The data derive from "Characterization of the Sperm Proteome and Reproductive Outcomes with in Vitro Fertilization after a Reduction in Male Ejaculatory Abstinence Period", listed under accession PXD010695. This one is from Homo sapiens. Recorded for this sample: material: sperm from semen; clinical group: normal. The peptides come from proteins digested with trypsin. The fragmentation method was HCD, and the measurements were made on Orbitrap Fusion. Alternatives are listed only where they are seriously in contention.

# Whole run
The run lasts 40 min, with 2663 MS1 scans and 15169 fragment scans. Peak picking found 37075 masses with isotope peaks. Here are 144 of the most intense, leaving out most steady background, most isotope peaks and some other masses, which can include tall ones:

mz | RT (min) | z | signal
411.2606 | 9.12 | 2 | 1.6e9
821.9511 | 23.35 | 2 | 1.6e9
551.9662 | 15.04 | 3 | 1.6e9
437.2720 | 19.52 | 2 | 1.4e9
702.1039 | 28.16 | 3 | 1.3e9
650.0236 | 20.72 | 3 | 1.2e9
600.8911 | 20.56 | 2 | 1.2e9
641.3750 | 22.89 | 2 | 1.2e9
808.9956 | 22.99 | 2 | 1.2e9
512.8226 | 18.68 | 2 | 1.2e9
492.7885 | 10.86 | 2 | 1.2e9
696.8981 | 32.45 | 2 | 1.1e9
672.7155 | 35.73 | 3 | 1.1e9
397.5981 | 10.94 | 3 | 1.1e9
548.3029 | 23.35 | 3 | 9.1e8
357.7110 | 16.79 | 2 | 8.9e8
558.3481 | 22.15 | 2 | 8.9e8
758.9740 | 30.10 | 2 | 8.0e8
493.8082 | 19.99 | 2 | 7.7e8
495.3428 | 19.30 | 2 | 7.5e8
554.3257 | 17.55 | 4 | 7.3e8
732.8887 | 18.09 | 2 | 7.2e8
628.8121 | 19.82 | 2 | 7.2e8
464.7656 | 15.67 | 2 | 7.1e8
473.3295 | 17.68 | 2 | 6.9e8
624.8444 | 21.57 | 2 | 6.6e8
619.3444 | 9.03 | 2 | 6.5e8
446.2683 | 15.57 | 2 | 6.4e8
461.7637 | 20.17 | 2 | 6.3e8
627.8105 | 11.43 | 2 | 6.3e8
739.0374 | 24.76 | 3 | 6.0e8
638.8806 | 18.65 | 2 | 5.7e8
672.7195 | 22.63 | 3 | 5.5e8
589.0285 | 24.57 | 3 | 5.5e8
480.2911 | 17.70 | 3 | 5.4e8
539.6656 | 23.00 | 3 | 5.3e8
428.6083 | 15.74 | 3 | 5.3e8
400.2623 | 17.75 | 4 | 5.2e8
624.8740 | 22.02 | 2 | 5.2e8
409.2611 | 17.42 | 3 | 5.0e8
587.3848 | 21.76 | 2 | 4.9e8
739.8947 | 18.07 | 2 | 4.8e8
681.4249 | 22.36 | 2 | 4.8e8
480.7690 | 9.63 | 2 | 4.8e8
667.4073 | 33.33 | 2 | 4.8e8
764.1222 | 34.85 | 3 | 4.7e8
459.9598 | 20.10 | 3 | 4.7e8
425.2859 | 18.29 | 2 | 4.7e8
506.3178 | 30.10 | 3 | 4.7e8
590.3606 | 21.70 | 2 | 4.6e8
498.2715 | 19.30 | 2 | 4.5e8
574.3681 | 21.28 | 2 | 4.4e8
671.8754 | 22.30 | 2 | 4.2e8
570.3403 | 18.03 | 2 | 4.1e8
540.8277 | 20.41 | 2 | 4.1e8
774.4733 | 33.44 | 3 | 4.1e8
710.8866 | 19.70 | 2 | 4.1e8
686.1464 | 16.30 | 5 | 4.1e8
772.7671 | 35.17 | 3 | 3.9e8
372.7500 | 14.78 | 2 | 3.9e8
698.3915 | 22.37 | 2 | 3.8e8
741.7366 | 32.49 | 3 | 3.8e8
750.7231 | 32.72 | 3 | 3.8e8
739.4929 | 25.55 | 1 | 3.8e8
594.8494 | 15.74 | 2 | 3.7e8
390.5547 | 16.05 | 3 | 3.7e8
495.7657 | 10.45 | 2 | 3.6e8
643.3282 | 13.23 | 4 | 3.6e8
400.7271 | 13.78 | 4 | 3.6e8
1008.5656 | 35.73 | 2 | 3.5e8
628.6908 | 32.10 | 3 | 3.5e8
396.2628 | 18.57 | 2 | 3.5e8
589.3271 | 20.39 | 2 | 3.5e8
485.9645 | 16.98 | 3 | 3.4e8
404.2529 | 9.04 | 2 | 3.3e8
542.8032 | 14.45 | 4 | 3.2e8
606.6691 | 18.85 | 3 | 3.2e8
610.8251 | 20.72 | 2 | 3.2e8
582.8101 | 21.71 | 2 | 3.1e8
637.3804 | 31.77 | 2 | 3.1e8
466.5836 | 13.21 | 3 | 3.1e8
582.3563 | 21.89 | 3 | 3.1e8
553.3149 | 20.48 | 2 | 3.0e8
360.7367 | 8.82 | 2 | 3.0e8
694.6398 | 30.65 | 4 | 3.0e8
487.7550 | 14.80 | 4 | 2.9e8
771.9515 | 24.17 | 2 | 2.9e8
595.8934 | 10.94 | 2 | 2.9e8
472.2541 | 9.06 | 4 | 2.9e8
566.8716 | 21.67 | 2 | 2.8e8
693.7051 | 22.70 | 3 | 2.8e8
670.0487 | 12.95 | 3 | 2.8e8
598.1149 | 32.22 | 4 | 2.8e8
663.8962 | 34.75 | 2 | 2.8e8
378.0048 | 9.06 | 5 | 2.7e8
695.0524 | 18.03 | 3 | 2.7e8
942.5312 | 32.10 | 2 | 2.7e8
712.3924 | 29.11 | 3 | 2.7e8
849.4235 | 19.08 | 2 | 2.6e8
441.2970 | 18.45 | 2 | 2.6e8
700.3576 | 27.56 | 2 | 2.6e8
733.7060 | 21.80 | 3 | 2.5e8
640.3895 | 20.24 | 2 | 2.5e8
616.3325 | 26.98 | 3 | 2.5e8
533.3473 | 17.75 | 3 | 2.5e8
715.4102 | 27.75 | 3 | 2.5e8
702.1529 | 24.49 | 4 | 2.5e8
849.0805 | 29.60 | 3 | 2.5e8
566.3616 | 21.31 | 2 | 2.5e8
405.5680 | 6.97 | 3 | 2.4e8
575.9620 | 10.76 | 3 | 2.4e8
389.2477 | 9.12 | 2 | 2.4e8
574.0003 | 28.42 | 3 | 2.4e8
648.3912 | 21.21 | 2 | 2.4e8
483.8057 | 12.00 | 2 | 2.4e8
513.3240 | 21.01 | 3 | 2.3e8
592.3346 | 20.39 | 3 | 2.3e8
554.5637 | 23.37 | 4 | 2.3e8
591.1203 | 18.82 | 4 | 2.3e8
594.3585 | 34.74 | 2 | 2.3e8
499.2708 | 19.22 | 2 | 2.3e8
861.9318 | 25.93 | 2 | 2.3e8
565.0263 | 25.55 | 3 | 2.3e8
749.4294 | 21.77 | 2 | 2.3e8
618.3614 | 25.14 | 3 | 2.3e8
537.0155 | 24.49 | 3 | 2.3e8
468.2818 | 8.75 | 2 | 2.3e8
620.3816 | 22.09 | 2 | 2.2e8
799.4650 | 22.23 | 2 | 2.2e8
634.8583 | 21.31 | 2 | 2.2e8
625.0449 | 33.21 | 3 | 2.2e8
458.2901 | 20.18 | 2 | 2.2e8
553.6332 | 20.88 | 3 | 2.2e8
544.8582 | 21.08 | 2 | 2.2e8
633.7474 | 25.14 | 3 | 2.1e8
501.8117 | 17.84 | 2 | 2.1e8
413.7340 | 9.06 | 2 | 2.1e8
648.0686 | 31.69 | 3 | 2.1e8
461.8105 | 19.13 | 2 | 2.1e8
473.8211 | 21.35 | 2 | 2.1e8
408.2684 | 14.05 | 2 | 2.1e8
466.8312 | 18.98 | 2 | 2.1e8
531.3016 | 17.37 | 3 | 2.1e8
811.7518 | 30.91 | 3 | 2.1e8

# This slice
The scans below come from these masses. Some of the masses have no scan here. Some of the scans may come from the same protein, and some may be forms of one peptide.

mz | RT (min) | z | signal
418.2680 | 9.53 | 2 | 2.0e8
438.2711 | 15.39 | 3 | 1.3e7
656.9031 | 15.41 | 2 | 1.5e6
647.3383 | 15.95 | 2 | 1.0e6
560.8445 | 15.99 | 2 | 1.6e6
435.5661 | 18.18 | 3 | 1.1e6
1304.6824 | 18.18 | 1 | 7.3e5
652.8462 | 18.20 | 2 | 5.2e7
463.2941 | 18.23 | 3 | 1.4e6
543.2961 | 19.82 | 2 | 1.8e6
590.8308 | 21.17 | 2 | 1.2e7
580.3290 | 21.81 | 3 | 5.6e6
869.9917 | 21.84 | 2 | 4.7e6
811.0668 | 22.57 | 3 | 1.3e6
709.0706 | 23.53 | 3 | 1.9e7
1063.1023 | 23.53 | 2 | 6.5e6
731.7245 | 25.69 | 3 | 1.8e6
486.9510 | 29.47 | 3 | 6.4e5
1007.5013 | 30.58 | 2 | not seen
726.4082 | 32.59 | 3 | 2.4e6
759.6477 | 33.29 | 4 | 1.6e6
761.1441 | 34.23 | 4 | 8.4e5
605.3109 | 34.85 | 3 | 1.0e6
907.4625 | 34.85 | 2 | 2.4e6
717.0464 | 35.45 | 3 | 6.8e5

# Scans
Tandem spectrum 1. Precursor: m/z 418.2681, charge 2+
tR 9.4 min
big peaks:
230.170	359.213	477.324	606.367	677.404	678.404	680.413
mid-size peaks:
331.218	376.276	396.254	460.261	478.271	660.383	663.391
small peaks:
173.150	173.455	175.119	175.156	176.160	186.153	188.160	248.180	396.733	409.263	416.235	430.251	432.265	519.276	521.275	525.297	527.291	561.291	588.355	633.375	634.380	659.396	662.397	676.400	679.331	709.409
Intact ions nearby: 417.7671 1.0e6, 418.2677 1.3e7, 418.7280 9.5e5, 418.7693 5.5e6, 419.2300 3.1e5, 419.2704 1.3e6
Peaks accounted for: none made
Interpretation: unknown

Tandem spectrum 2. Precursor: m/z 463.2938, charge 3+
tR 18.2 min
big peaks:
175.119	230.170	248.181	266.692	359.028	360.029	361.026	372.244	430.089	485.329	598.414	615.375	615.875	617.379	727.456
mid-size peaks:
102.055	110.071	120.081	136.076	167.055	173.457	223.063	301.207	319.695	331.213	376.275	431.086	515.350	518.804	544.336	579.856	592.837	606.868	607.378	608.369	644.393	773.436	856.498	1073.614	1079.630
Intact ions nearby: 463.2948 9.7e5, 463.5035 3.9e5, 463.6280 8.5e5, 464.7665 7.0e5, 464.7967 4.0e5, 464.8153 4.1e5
Peaks accounted for: 175.119 y1 +R, 266.692 y2++ +K[+229.1629], 331.213 y3++ +E, 544.336 y7++, 301.207 b1 +[+229.1629]-A, 372.244 b2 +A, 485.329 b3 +I, 598.414 b4 +L, 727.456 b5 +E, 856.498 b6 +E, 607.378 b7++ +K[+229.1629], 515.350 y2-NH3, 644.393 y3-NH3, 773.436 y4-NH3, 102.055 Imm-E, 230.170 whole tag
Interpretation: [+229.1629]-AAILEEK[+229.1629]R
Confidence: 0.99
Source protein: Myosin-14 (MYH14, Q7Z406)

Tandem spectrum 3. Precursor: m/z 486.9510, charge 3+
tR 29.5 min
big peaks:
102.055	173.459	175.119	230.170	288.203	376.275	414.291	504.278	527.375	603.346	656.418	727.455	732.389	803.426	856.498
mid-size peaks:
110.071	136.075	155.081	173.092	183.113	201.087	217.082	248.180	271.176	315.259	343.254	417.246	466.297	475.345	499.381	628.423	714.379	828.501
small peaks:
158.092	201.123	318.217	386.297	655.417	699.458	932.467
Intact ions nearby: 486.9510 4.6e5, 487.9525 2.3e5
Peaks accounted for: 175.119 y1 +R, 288.203 y2 +L, 417.246 y3 +E, 504.278 y4 +S, 603.346 y5 +V, 732.389 y6 +E, 803.426 y7 +A, 932.467 y8 +E, 343.254 b1 +[+229.1629]-L, 414.291 b2 +A, 527.375 b3 +L, 656.418 b4 +E, 727.455 b5 +A, 856.498 b6 +E, 158.092 y1-NH3, 271.176 y2-NH3, 714.379 y6-H2O, 315.259 a1, 386.297 a2, 499.381 a3, 628.423 a4, 699.458 a5, 828.501 a6, 173.092 EA-CO internal, 201.087 EA internal, 217.082 SE internal, 102.055 Imm-E, 230.170 whole tag
Interpretation: [+229.1629]-LALEAEVSELR
Confidence: 0.99
Source protein: Myosin-14 (MYH14, Q7Z406)

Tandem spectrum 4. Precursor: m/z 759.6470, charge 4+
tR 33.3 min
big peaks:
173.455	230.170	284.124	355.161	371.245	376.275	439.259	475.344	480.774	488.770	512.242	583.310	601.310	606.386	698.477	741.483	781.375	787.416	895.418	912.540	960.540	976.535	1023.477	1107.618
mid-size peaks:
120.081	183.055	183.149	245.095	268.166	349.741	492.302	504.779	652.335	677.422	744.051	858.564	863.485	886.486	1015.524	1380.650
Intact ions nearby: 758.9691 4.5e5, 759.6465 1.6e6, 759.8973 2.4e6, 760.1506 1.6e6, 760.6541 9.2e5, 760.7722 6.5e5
Peaks accounted for: 376.275 y1 +K[+229.1629], 475.344 y2 +V, 606.386 y3 +M, 677.422 y4 +A, 863.485 y6 +GE, 960.540 y7 +P, 480.774 y7++, 492.302 b2 +[+229.1629]-VY, 652.335 b3 +C[+57.0215], 781.375 b4 +E, 895.418 b5 +N, 1023.477 b6 +Q, 1380.650 b9 +PM[+15.9949]L, 245.095 PM[+15.9949] internal, 268.166 PIG internal, 284.124 PGE internal, 355.161 PGEA internal, 583.310 PIGLSD internal, 230.170 whole tag
Interpretation: [+229.1629]-VYC[+57.0215]ENQPM[+15.9949]LPIGLSDIPGEAMVK[+229.1629]
Confidence: 0.99
Source protein: Casein kinase II subunit beta (CSNK2B, P67870)

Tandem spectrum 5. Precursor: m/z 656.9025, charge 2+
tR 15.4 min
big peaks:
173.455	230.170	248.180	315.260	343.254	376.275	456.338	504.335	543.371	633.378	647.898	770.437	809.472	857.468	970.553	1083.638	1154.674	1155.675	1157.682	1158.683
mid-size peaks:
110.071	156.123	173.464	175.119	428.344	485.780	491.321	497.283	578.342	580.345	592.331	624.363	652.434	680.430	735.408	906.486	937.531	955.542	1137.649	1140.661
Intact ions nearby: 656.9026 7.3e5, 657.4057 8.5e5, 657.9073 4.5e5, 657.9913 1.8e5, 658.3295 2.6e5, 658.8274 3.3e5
Peaks accounted for: 376.275 y1 +K[+229.1629], 504.335 y2 +Q, 857.468 y5 +TDH, 970.553 y6 +L, 485.780 y6++, 343.254 b1 +[+229.1629]-I, 456.338 b2 +L, 809.472 b5 +TDH, 937.531 b6 +Q, 624.363 y3-NH3, 315.260 a1, 428.344 a2, 647.898 precursor-H2O++, 110.071 Imm-H, 230.170 whole tag
Interpretation: [+229.1629]-ILTDHQK[+229.1629]
Confidence: 0.85
Source protein: Telomere-associated protein RIF1 (RIF1, Q5UIP0)

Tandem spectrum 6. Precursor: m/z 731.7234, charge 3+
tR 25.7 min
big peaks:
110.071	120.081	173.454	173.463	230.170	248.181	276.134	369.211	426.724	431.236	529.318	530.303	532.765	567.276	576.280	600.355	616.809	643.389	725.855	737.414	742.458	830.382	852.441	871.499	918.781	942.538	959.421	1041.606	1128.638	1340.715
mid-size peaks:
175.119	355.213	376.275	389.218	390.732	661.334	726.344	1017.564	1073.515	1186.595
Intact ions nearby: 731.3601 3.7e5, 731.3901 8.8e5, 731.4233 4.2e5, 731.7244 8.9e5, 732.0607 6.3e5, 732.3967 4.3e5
Peaks accounted for: 175.119 y1 +R, 431.236 y4 +GQA, 530.303 y5 +V, 643.389 y6 +L, 742.458 y7 +V, 871.499 y8 +E, 942.538 y9 +A, 1041.606 y10 +V, 1128.638 y11 +S, 1340.715 y13 +PD, 529.318 b3 +[+229.1629]-VAE, 600.355 b4 +A, 737.414 b5 +H, 369.211 b5++, 852.441 b6 +D, 426.724 b6++, 532.765 b8++ +PD, 576.280 b9++ +S, 661.334 b11++ +VA, 725.855 b12++ +E, 567.276 b9-H2O++, 616.809 b10-H2O++, 110.071 Imm-H, 230.170 whole tag
Interpretation: [+229.1629]-VAEAHDPDSVAEVLVGQAR as its M+1 isotope
Confidence: 0.99
Source protein: Intraflagellar transport protein 172 homolog (IFT172, Q9UG01)

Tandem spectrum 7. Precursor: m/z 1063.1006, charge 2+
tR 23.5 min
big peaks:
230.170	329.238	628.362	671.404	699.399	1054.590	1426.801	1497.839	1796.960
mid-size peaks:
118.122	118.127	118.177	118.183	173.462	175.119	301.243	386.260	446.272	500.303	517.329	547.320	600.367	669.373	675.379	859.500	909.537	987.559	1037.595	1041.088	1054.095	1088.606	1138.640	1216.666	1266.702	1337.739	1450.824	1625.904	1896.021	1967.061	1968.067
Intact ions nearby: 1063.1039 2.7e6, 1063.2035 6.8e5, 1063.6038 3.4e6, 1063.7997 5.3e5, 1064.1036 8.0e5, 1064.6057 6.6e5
Peaks accounted for: 175.119 y1 +R, 446.272 y4 +ASL, 547.320 y5 +T, 675.379 y6 +Q, 859.500 y8 +AL, 987.559 y9 +Q, 1088.606 y10 +T, 1216.666 y11 +Q, 1426.801 y13 +PL, 1497.839 y14 +A, 1625.904 y15 +Q, 1796.960 y17 +GN, 329.238 b1 +[+229.1629]-V, 386.260 b2 +G, 500.303 b3 +N, 628.362 b4 +Q, 699.399 b5 +A, 909.537 b7 +PL, 1037.595 b8 +Q, 1138.640 b9 +T, 1266.702 b10 +Q, 1337.739 b11 +A, 1450.824 b12 +L, 301.243 a1, 600.367 a4, 671.404 a5, 1054.095 precursor-H2O++, 1054.590 precursor-NH3++, 230.170 whole tag
Interpretation: [+229.1629]-VGNQAPLQTQALQTASLR
Confidence: 0.99
Source protein: Actin-like protein 7A (ACTL7A, Q9Y615)

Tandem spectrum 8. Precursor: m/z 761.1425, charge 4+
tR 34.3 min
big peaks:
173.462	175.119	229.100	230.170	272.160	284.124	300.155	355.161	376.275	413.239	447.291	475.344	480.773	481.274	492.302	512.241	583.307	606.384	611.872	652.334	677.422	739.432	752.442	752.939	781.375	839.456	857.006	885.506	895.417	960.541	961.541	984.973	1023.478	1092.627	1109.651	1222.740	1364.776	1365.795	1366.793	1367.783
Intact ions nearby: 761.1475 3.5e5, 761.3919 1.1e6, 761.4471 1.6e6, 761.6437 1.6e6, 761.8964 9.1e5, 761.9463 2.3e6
Against scan 4, this peptide measures about 5.98 Da heavier. Recurring here: scan 4's b5, b6, y1, y2, y3, y4, y7 and y7++.
Peaks accounted for: 376.275 y1 +K[+229.1629], 475.344 y2 +V, 606.384 y3 +M, 677.422 y4 +A, 960.541 y7 +PGE, 480.773 y7++, 839.456 y14++, 492.302 b2 +[+229.1629]-VY, 652.334 b3 +C[+57.0215], 781.375 b4 +E, 895.417 b5 +N, 1023.478 b6 +Q, 284.124 PGE internal, 355.161 PGEA internal, 230.170 whole tag, 481.274 y7++ isotope, 961.541 y7 isotope
Interpretation: [+229.1629]-VYC[+57.0215]ENQPMLPIGLSDIPGEAMVK[+229.1629], carrying a sodium ion in place of a proton (+21.982 Da) at an undetermined site
Confidence: 0.90
Source protein: Casein kinase II subunit beta (CSNK2B, P67870)

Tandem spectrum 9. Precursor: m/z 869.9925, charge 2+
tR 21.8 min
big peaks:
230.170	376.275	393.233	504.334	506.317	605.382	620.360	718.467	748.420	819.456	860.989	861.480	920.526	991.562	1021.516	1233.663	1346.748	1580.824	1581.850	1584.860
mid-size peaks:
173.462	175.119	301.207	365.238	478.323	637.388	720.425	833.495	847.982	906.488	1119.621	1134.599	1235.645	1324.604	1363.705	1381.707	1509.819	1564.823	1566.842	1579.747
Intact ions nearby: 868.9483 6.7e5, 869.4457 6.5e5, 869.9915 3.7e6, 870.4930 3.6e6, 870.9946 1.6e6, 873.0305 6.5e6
Peaks accounted for: 376.275 y1 +K[+229.1629], 504.334 y2 +Q, 605.382 y3 +T, 718.467 y4 +L, 833.495 y5 +D, 920.526 y6 +S, 991.562 y7 +A, 1119.621 y8 +Q, 1233.663 y9 +N, 1346.748 y10 +I, 393.233 b1 +[+229.1629]-Y, 506.317 b2 +I, 620.360 b3 +N, 748.420 b4 +Q, 819.456 b5 +A, 906.488 b6 +S, 1021.516 b7 +D, 1134.599 b8 +L, 1235.645 b9 +T, 1363.705 b10 +Q, 365.238 a1, 478.323 a2, 720.425 a4, 860.989 precursor-H2O++, 861.480 precursor-NH3++, 230.170 whole tag
Interpretation: [+229.1629]-YINQASDLTQK[+229.1629]
Confidence: 0.99
Source protein: Cilia- and flagella-associated protein 58 (CFAP58, Q5T655)

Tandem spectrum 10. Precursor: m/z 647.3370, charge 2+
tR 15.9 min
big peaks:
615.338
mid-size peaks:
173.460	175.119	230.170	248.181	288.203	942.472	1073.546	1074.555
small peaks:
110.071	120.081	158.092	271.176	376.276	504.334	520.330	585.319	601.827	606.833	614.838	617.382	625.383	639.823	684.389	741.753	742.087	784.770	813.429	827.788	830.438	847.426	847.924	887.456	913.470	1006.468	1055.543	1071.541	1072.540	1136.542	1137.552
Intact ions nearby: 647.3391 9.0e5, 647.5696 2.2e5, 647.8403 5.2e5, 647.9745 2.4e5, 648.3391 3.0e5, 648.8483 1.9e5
Peaks accounted for: 175.119 y1 +R, 288.203 y2 +L, 830.438 y7, 1006.468 b7, 158.092 y1-NH3, 271.176 y2-NH3, 913.470 y8-CH4SO, 585.319 b4-CH4SO, 684.389 b5-CH4SO, 813.429 b6-CH4SO, 942.472 b7-CH4SO, 615.338 precursor-CH4SO++, 230.170 whole tag
Interpretation: [+229.1629]-SM[+15.9949]ANVEELR
Confidence: 0.90
Source protein: Cilia- and flagella-associated protein 58 (CFAP58, Q5T655)

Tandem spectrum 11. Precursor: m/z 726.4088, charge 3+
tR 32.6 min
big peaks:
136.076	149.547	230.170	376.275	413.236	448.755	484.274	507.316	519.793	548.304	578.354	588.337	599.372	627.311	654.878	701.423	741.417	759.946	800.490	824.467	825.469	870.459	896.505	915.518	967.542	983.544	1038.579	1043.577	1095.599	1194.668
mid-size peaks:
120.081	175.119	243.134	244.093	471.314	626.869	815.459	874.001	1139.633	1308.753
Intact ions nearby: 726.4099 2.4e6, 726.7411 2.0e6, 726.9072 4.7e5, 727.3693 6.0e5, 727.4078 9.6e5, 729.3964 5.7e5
Peaks accounted for: 376.275 y1 +K[+229.1629], 507.316 y2 +M, 578.354 y3 +A, 741.417 y4 +Y, 870.459 y5 +E, 983.544 y6 +L, 1139.633 y8 +GV, 471.314 b2 +[+229.1629]-LQ, 599.372 b3 +Q, 825.469 b5 +PE, 896.505 b6 +A, 967.542 b7 +A, 1038.579 b8 +A, 1095.599 b9 +G, 1194.668 b10 +V, 243.134 LE internal, 136.076 Imm-Y, 230.170 whole tag
Interpretation: [+229.1629]-LQQPEAAAGVLEYAMK[+229.1629]
Confidence: 0.99
Source protein: Serine/threonine-protein kinase mTOR (MTOR, P42345)

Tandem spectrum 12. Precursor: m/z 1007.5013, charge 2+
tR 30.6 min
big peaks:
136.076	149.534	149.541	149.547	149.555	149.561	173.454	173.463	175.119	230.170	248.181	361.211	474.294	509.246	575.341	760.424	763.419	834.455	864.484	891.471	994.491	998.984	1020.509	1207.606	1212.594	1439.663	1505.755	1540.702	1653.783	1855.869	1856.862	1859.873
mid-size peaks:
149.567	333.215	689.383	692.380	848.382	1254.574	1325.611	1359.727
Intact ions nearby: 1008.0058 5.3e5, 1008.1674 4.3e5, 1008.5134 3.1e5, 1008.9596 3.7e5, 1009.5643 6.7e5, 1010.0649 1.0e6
Peaks accounted for: 175.119 y1 +R, 509.246 y4 +GNY, 994.491 y9, 1254.574 y11 +ME, 1325.611 y12 +A, 1439.663 y13 +N, 1540.702 y14 +T, 1653.783 y15 +L, 361.211 b1 +[+229.1629]-M, 474.294 b2 +L, 575.341 b3 +T, 689.383 b4 +N, 760.424 b5 +A, 891.471 b6 +M, 1020.509 b7 +E, 1505.755 b12, 333.215 a1, 998.984 precursor-NH3++, 136.076 Imm-Y, 230.170 whole tag
Interpretation: [+229.1629]-MLTNAMEVTGLDGNYR
Confidence: 0.99
Source protein: Serine/threonine-protein kinase mTOR (MTOR, P42345)

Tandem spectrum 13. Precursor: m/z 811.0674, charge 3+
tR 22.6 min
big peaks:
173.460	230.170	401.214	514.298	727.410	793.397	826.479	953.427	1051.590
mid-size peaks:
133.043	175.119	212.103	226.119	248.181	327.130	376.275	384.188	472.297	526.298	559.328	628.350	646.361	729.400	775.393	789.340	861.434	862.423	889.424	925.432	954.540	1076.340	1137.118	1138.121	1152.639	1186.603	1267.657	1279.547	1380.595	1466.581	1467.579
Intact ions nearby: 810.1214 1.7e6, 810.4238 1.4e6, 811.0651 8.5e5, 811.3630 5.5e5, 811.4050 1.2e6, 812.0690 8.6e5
Peaks accounted for: 175.119 y1 +R, 401.214 y3 +PE, 514.298 y4 +L, 727.410 y6 +NV, 826.479 y7 +V, 954.540 y8 +Q, 1051.590 y9 +P, 526.298 y9++, 1152.639 y10 +T, 1267.657 y11 +D, 472.297 b2 +[+229.1629]-EL, 559.328 b3 +S, 646.361 b4 +S, 793.397 b5 +M[+15.9949], 953.427 b6 +C[+57.0215], 1279.547 b9 +PND, 1380.595 b10 +T, 384.188 y3-NH3, 628.350 b4-H2O, 729.400 b5-CH4SO, 775.393 b5-H2O, 889.424 b6-CH4SO, 925.432 a6, 212.103 PN internal, 226.119 PQ internal, 327.130 PND internal, 133.043 Imm-C(cam), 230.170 whole tag
Interpretation: [+229.1629]-ELSSM[+15.9949]C[+57.0215]PNDTPQVNVLPER
Confidence: 0.99
Source protein: Actin-like protein 7A (ACTL7A, Q9Y615)

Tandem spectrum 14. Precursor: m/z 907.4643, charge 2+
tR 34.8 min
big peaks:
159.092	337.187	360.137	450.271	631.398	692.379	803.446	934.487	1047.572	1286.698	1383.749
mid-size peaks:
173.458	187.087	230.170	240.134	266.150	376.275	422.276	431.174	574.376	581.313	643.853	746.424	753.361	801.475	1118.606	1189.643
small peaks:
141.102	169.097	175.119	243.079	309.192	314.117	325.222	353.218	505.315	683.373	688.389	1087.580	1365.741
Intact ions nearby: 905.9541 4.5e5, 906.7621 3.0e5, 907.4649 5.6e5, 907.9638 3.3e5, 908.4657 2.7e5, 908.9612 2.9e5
Peaks accounted for: 376.275 y1 +K[+229.1629], 574.376 y3 +PT, 631.398 y4 +G, 746.424 y5 +D, 803.446 y6 +G, 934.487 y7 +M, 1047.572 y8 +I, 1118.606 y9 +A, 1189.643 y10 +A, 1286.698 y11 +P, 643.853 y11++, 1383.749 y12 +P, 692.379 y12++, 360.137 b2 +[+42.0106]-MW, 431.174 b3 +A, 1365.741 y12-H2O, 683.373 y12-H2O++, 141.102 AP-CO internal, 169.097 AP internal, 240.134 PAA internal, 266.150 APP internal, 337.187 APPA internal, 353.218 PAAI internal, 450.271 PPAAI internal, 581.313 PPAAIM internal, 159.092 Imm-W, 230.170 whole tag
Interpretation: [+42.0106]-MWAPPAAIMGDGPTK[+229.1629]
Confidence: 0.99
Source protein: Actin-like protein 7A (ACTL7A, Q9Y615)

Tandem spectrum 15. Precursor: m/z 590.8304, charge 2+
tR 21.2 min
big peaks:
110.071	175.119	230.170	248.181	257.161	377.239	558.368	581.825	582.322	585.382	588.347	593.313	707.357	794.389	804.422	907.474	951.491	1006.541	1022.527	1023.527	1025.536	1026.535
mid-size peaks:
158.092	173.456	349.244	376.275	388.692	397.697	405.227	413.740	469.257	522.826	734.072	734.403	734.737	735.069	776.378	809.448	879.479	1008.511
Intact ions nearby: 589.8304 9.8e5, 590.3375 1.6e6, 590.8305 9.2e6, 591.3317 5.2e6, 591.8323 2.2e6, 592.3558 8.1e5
Peaks accounted for: 175.119 y1 +R, 588.347 y5, 804.422 y7 +SE, 377.239 b1 +[+229.1629]-F, 593.313 b3 +SE, 707.357 b4 +N, 794.389 b5 +S, 907.474 b6 +L, 1006.541 b7 +V, 158.092 y1-NH3, 257.161 y2-NH3, 776.378 b5-H2O, 349.244 a1, 879.479 a6, 581.825 precursor-H2O++, 582.322 precursor-NH3++, 230.170 whole tag
Interpretation: [+229.1629]-FSENSLVR
Confidence: 0.99
Source protein: Dynein regulatory complex protein 10 (IQCD, Q96DY2)

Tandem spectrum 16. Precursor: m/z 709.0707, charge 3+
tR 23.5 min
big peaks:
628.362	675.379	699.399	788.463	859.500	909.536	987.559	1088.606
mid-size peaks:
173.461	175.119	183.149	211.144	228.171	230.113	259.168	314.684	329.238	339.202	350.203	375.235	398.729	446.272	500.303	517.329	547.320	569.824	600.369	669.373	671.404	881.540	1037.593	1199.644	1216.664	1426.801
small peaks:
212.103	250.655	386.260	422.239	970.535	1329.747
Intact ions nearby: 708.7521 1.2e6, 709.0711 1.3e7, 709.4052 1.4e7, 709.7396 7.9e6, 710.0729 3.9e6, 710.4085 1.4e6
The same neutral mass as scan 7, in a different charge state and at about the same time. The peaks in common include scan 7's y4, y5, y6, y8, y9, y10, y11 and y13.
Peaks accounted for: 175.119 y1 +R, 375.235 y3 +SL, 446.272 y4 +A, 547.320 y5 +T, 675.379 y6 +Q, 788.463 y7 +L, 859.500 y8 +A, 987.559 y9 +Q, 1088.606 y10 +T, 1216.664 y11 +Q, 1329.747 y12 +L, 1426.801 y13 +P, 329.238 b1 +[+229.1629]-V, 386.260 b2 +G, 500.303 b3 +N, 628.362 b4 +Q, 699.399 b5 +A, 909.536 b7 +PL, 1037.593 b8 +Q, 970.535 y9-NH3, 1199.644 y11-NH3, 600.369 a4, 671.404 a5, 881.540 a7, 183.149 PL-CO internal, 211.144 PL internal, 212.103 QT-H2O internal, 230.113 QT internal, 339.202 PLQ internal
Interpretation: [+229.1629]-VGNQAPLQTQALQTASLR
Confidence: 0.99
Source protein: Actin-like protein 7A (ACTL7A, Q9Y615)

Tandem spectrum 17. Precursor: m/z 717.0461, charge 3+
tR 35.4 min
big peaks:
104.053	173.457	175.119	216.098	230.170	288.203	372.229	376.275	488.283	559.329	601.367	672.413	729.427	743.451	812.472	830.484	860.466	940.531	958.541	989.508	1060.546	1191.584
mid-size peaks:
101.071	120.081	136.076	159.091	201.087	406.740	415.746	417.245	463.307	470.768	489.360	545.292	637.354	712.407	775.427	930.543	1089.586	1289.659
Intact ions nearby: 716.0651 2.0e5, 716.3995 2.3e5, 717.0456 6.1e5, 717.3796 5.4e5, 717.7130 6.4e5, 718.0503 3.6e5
Peaks accounted for: 175.119 y1 +R, 288.203 y2 +L, 417.245 y3 +E, 488.283 y4 +A, 601.367 y5 +L, 729.427 y6 +Q, 860.466 y7 +M, 989.508 y8 +E, 1060.546 y9 +A, 1191.584 y10 +M, 559.329 b3 +[+229.1629]-LTD, 672.413 b4 +L, 743.451 b5 +A, 830.484 b6 +S, 958.541 b7 +Q, 1089.586 b8 +M, 1289.659 b10 +AE, 812.472 b6-H2O, 940.531 b7-H2O, 930.543 a7, 201.087 AE internal, 216.098 SQ internal, 101.071 Imm-Q, 104.053 Imm-M, 230.170 whole tag
Interpretation: [+229.1629]-LTDLASQMAEMQLAELR
Confidence: 0.99
Source protein: SPATS2-like protein (SPATS2L, Q9NUQ6)

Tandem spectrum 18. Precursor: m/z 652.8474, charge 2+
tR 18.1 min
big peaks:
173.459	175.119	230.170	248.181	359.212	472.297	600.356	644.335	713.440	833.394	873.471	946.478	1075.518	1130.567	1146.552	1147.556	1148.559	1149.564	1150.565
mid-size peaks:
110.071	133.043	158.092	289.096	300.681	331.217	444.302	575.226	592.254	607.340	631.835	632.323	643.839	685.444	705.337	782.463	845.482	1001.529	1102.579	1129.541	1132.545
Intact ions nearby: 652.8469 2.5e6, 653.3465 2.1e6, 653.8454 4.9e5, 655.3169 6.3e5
Peaks accounted for: 175.119 y1 +R, 592.254 y4 +C[+57.0215]QE, 705.337 y5 +L, 833.394 y6 +Q, 946.478 y7 +I, 359.212 b1 +[+229.1629]-E, 472.297 b2 +I, 600.356 b3 +Q, 713.440 b4 +L, 873.471 b5 +C[+57.0215], 1001.529 b6 +Q, 1130.567 b7 +E, 158.092 y1-NH3, 575.226 y4-NH3, 331.217 a1, 444.302 a2, 685.444 a4, 1102.579 a7, 643.839 precursor-H2O++, 644.335 precursor-NH3++, 289.096 C[+57.0215]Q internal, 133.043 Imm-C(cam), 230.170 whole tag
Interpretation: [+229.1629]-EIQLC[+57.0215]QER
Confidence: 0.99
Source protein: Actin-like protein 7A (ACTL7A, Q9Y615)

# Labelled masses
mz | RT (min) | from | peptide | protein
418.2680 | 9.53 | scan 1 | no label | -
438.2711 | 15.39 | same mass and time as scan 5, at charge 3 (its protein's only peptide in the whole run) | [+229.1629]-ILTDHQK[+229.1629] | RIF1 (rests on one peptide)
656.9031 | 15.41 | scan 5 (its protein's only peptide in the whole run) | [+229.1629]-ILTDHQK[+229.1629] | RIF1 (rests on one peptide)
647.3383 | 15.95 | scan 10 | [+229.1629]-SM[+15.9949]ANVEELR | CFAP58
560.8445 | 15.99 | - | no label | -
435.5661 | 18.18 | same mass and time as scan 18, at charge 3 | [+229.1629]-EIQLC[+57.0215]QER | ACTL7A
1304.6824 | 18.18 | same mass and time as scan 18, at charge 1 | [+229.1629]-EIQLC[+57.0215]QER | ACTL7A
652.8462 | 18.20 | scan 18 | [+229.1629]-EIQLC[+57.0215]QER | ACTL7A
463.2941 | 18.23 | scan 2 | [+229.1629]-AAILEEK[+229.1629]R | MYH14
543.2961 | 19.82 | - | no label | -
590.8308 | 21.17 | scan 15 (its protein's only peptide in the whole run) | [+229.1629]-FSENSLVR | IQCD (rests on one peptide)
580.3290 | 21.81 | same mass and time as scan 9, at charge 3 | [+229.1629]-YINQASDLTQK[+229.1629] | CFAP58
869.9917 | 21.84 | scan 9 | [+229.1629]-YINQASDLTQK[+229.1629] | CFAP58
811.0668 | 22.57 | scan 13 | [+229.1629]-ELSSM[+15.9949]C[+57.0215]PNDTPQVNVLPER | ACTL7A
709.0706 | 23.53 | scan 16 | [+229.1629]-VGNQAPLQTQALQTASLR | ACTL7A
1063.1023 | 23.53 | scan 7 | [+229.1629]-VGNQAPLQTQALQTASLR | ACTL7A
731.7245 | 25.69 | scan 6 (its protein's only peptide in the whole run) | [+229.1629]-VAEAHDPDSVAEVLVGQAR as its M+1 isotope | IFT172 (rests on one peptide)
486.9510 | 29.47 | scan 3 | [+229.1629]-LALEAEVSELR | MYH14
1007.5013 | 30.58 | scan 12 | [+229.1629]-MLTNAMEVTGLDGNYR | MTOR
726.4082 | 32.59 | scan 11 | [+229.1629]-LQQPEAAAGVLEYAMK[+229.1629] | MTOR
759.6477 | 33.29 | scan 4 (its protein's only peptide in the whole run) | [+229.1629]-VYC[+57.0215]ENQPM[+15.9949]LPIGLSDIPGEAMVK[+229.1629] | CSNK2B (rests on one peptide)
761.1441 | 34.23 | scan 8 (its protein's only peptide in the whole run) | [+229.1629]-VYC[+57.0215]ENQPMLPIGLSDIPGEAMVK[+229.1629] plus a sodium ion in place of a proton (+21.982 Da), site not determined | CSNK2B (rests on one peptide)
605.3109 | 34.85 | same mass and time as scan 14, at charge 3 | [+42.0106]-MWAPPAAIMGDGPTK[+229.1629] | ACTL7A
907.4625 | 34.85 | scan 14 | [+42.0106]-MWAPPAAIMGDGPTK[+229.1629] | ACTL7A
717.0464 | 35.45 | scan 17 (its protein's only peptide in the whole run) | [+229.1629]-LTDLASQMAEMQLAELR | SPATS2L (rests on one peptide)

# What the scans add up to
- Scans 2 and 3: 2 peptides of Myosin-14 (MYH14, Q7Z406). These scans cover residues 1244-1254 and 1742-1749 of its 1995 residues.
- Scans 7, 13, 14, 16 and 18: 4 peptides of Actin-like protein 7A (ACTL7A, Q9Y615). These scans cover residues 1-15, 17-34, 308-315 and 377-395 of its 435 residues.
- Scans 9 and 10: 2 peptides of Cilia- and flagella-associated protein 58 (CFAP58, Q5T655). These scans cover residues 445-455 and 672-680 of its 872 residues.
- Scans 11 and 12: 2 peptides of Serine/threonine-protein kinase mTOR (MTOR, P42345). These scans cover residues 1423-1438 and 2382-2397 of its 2549 residues.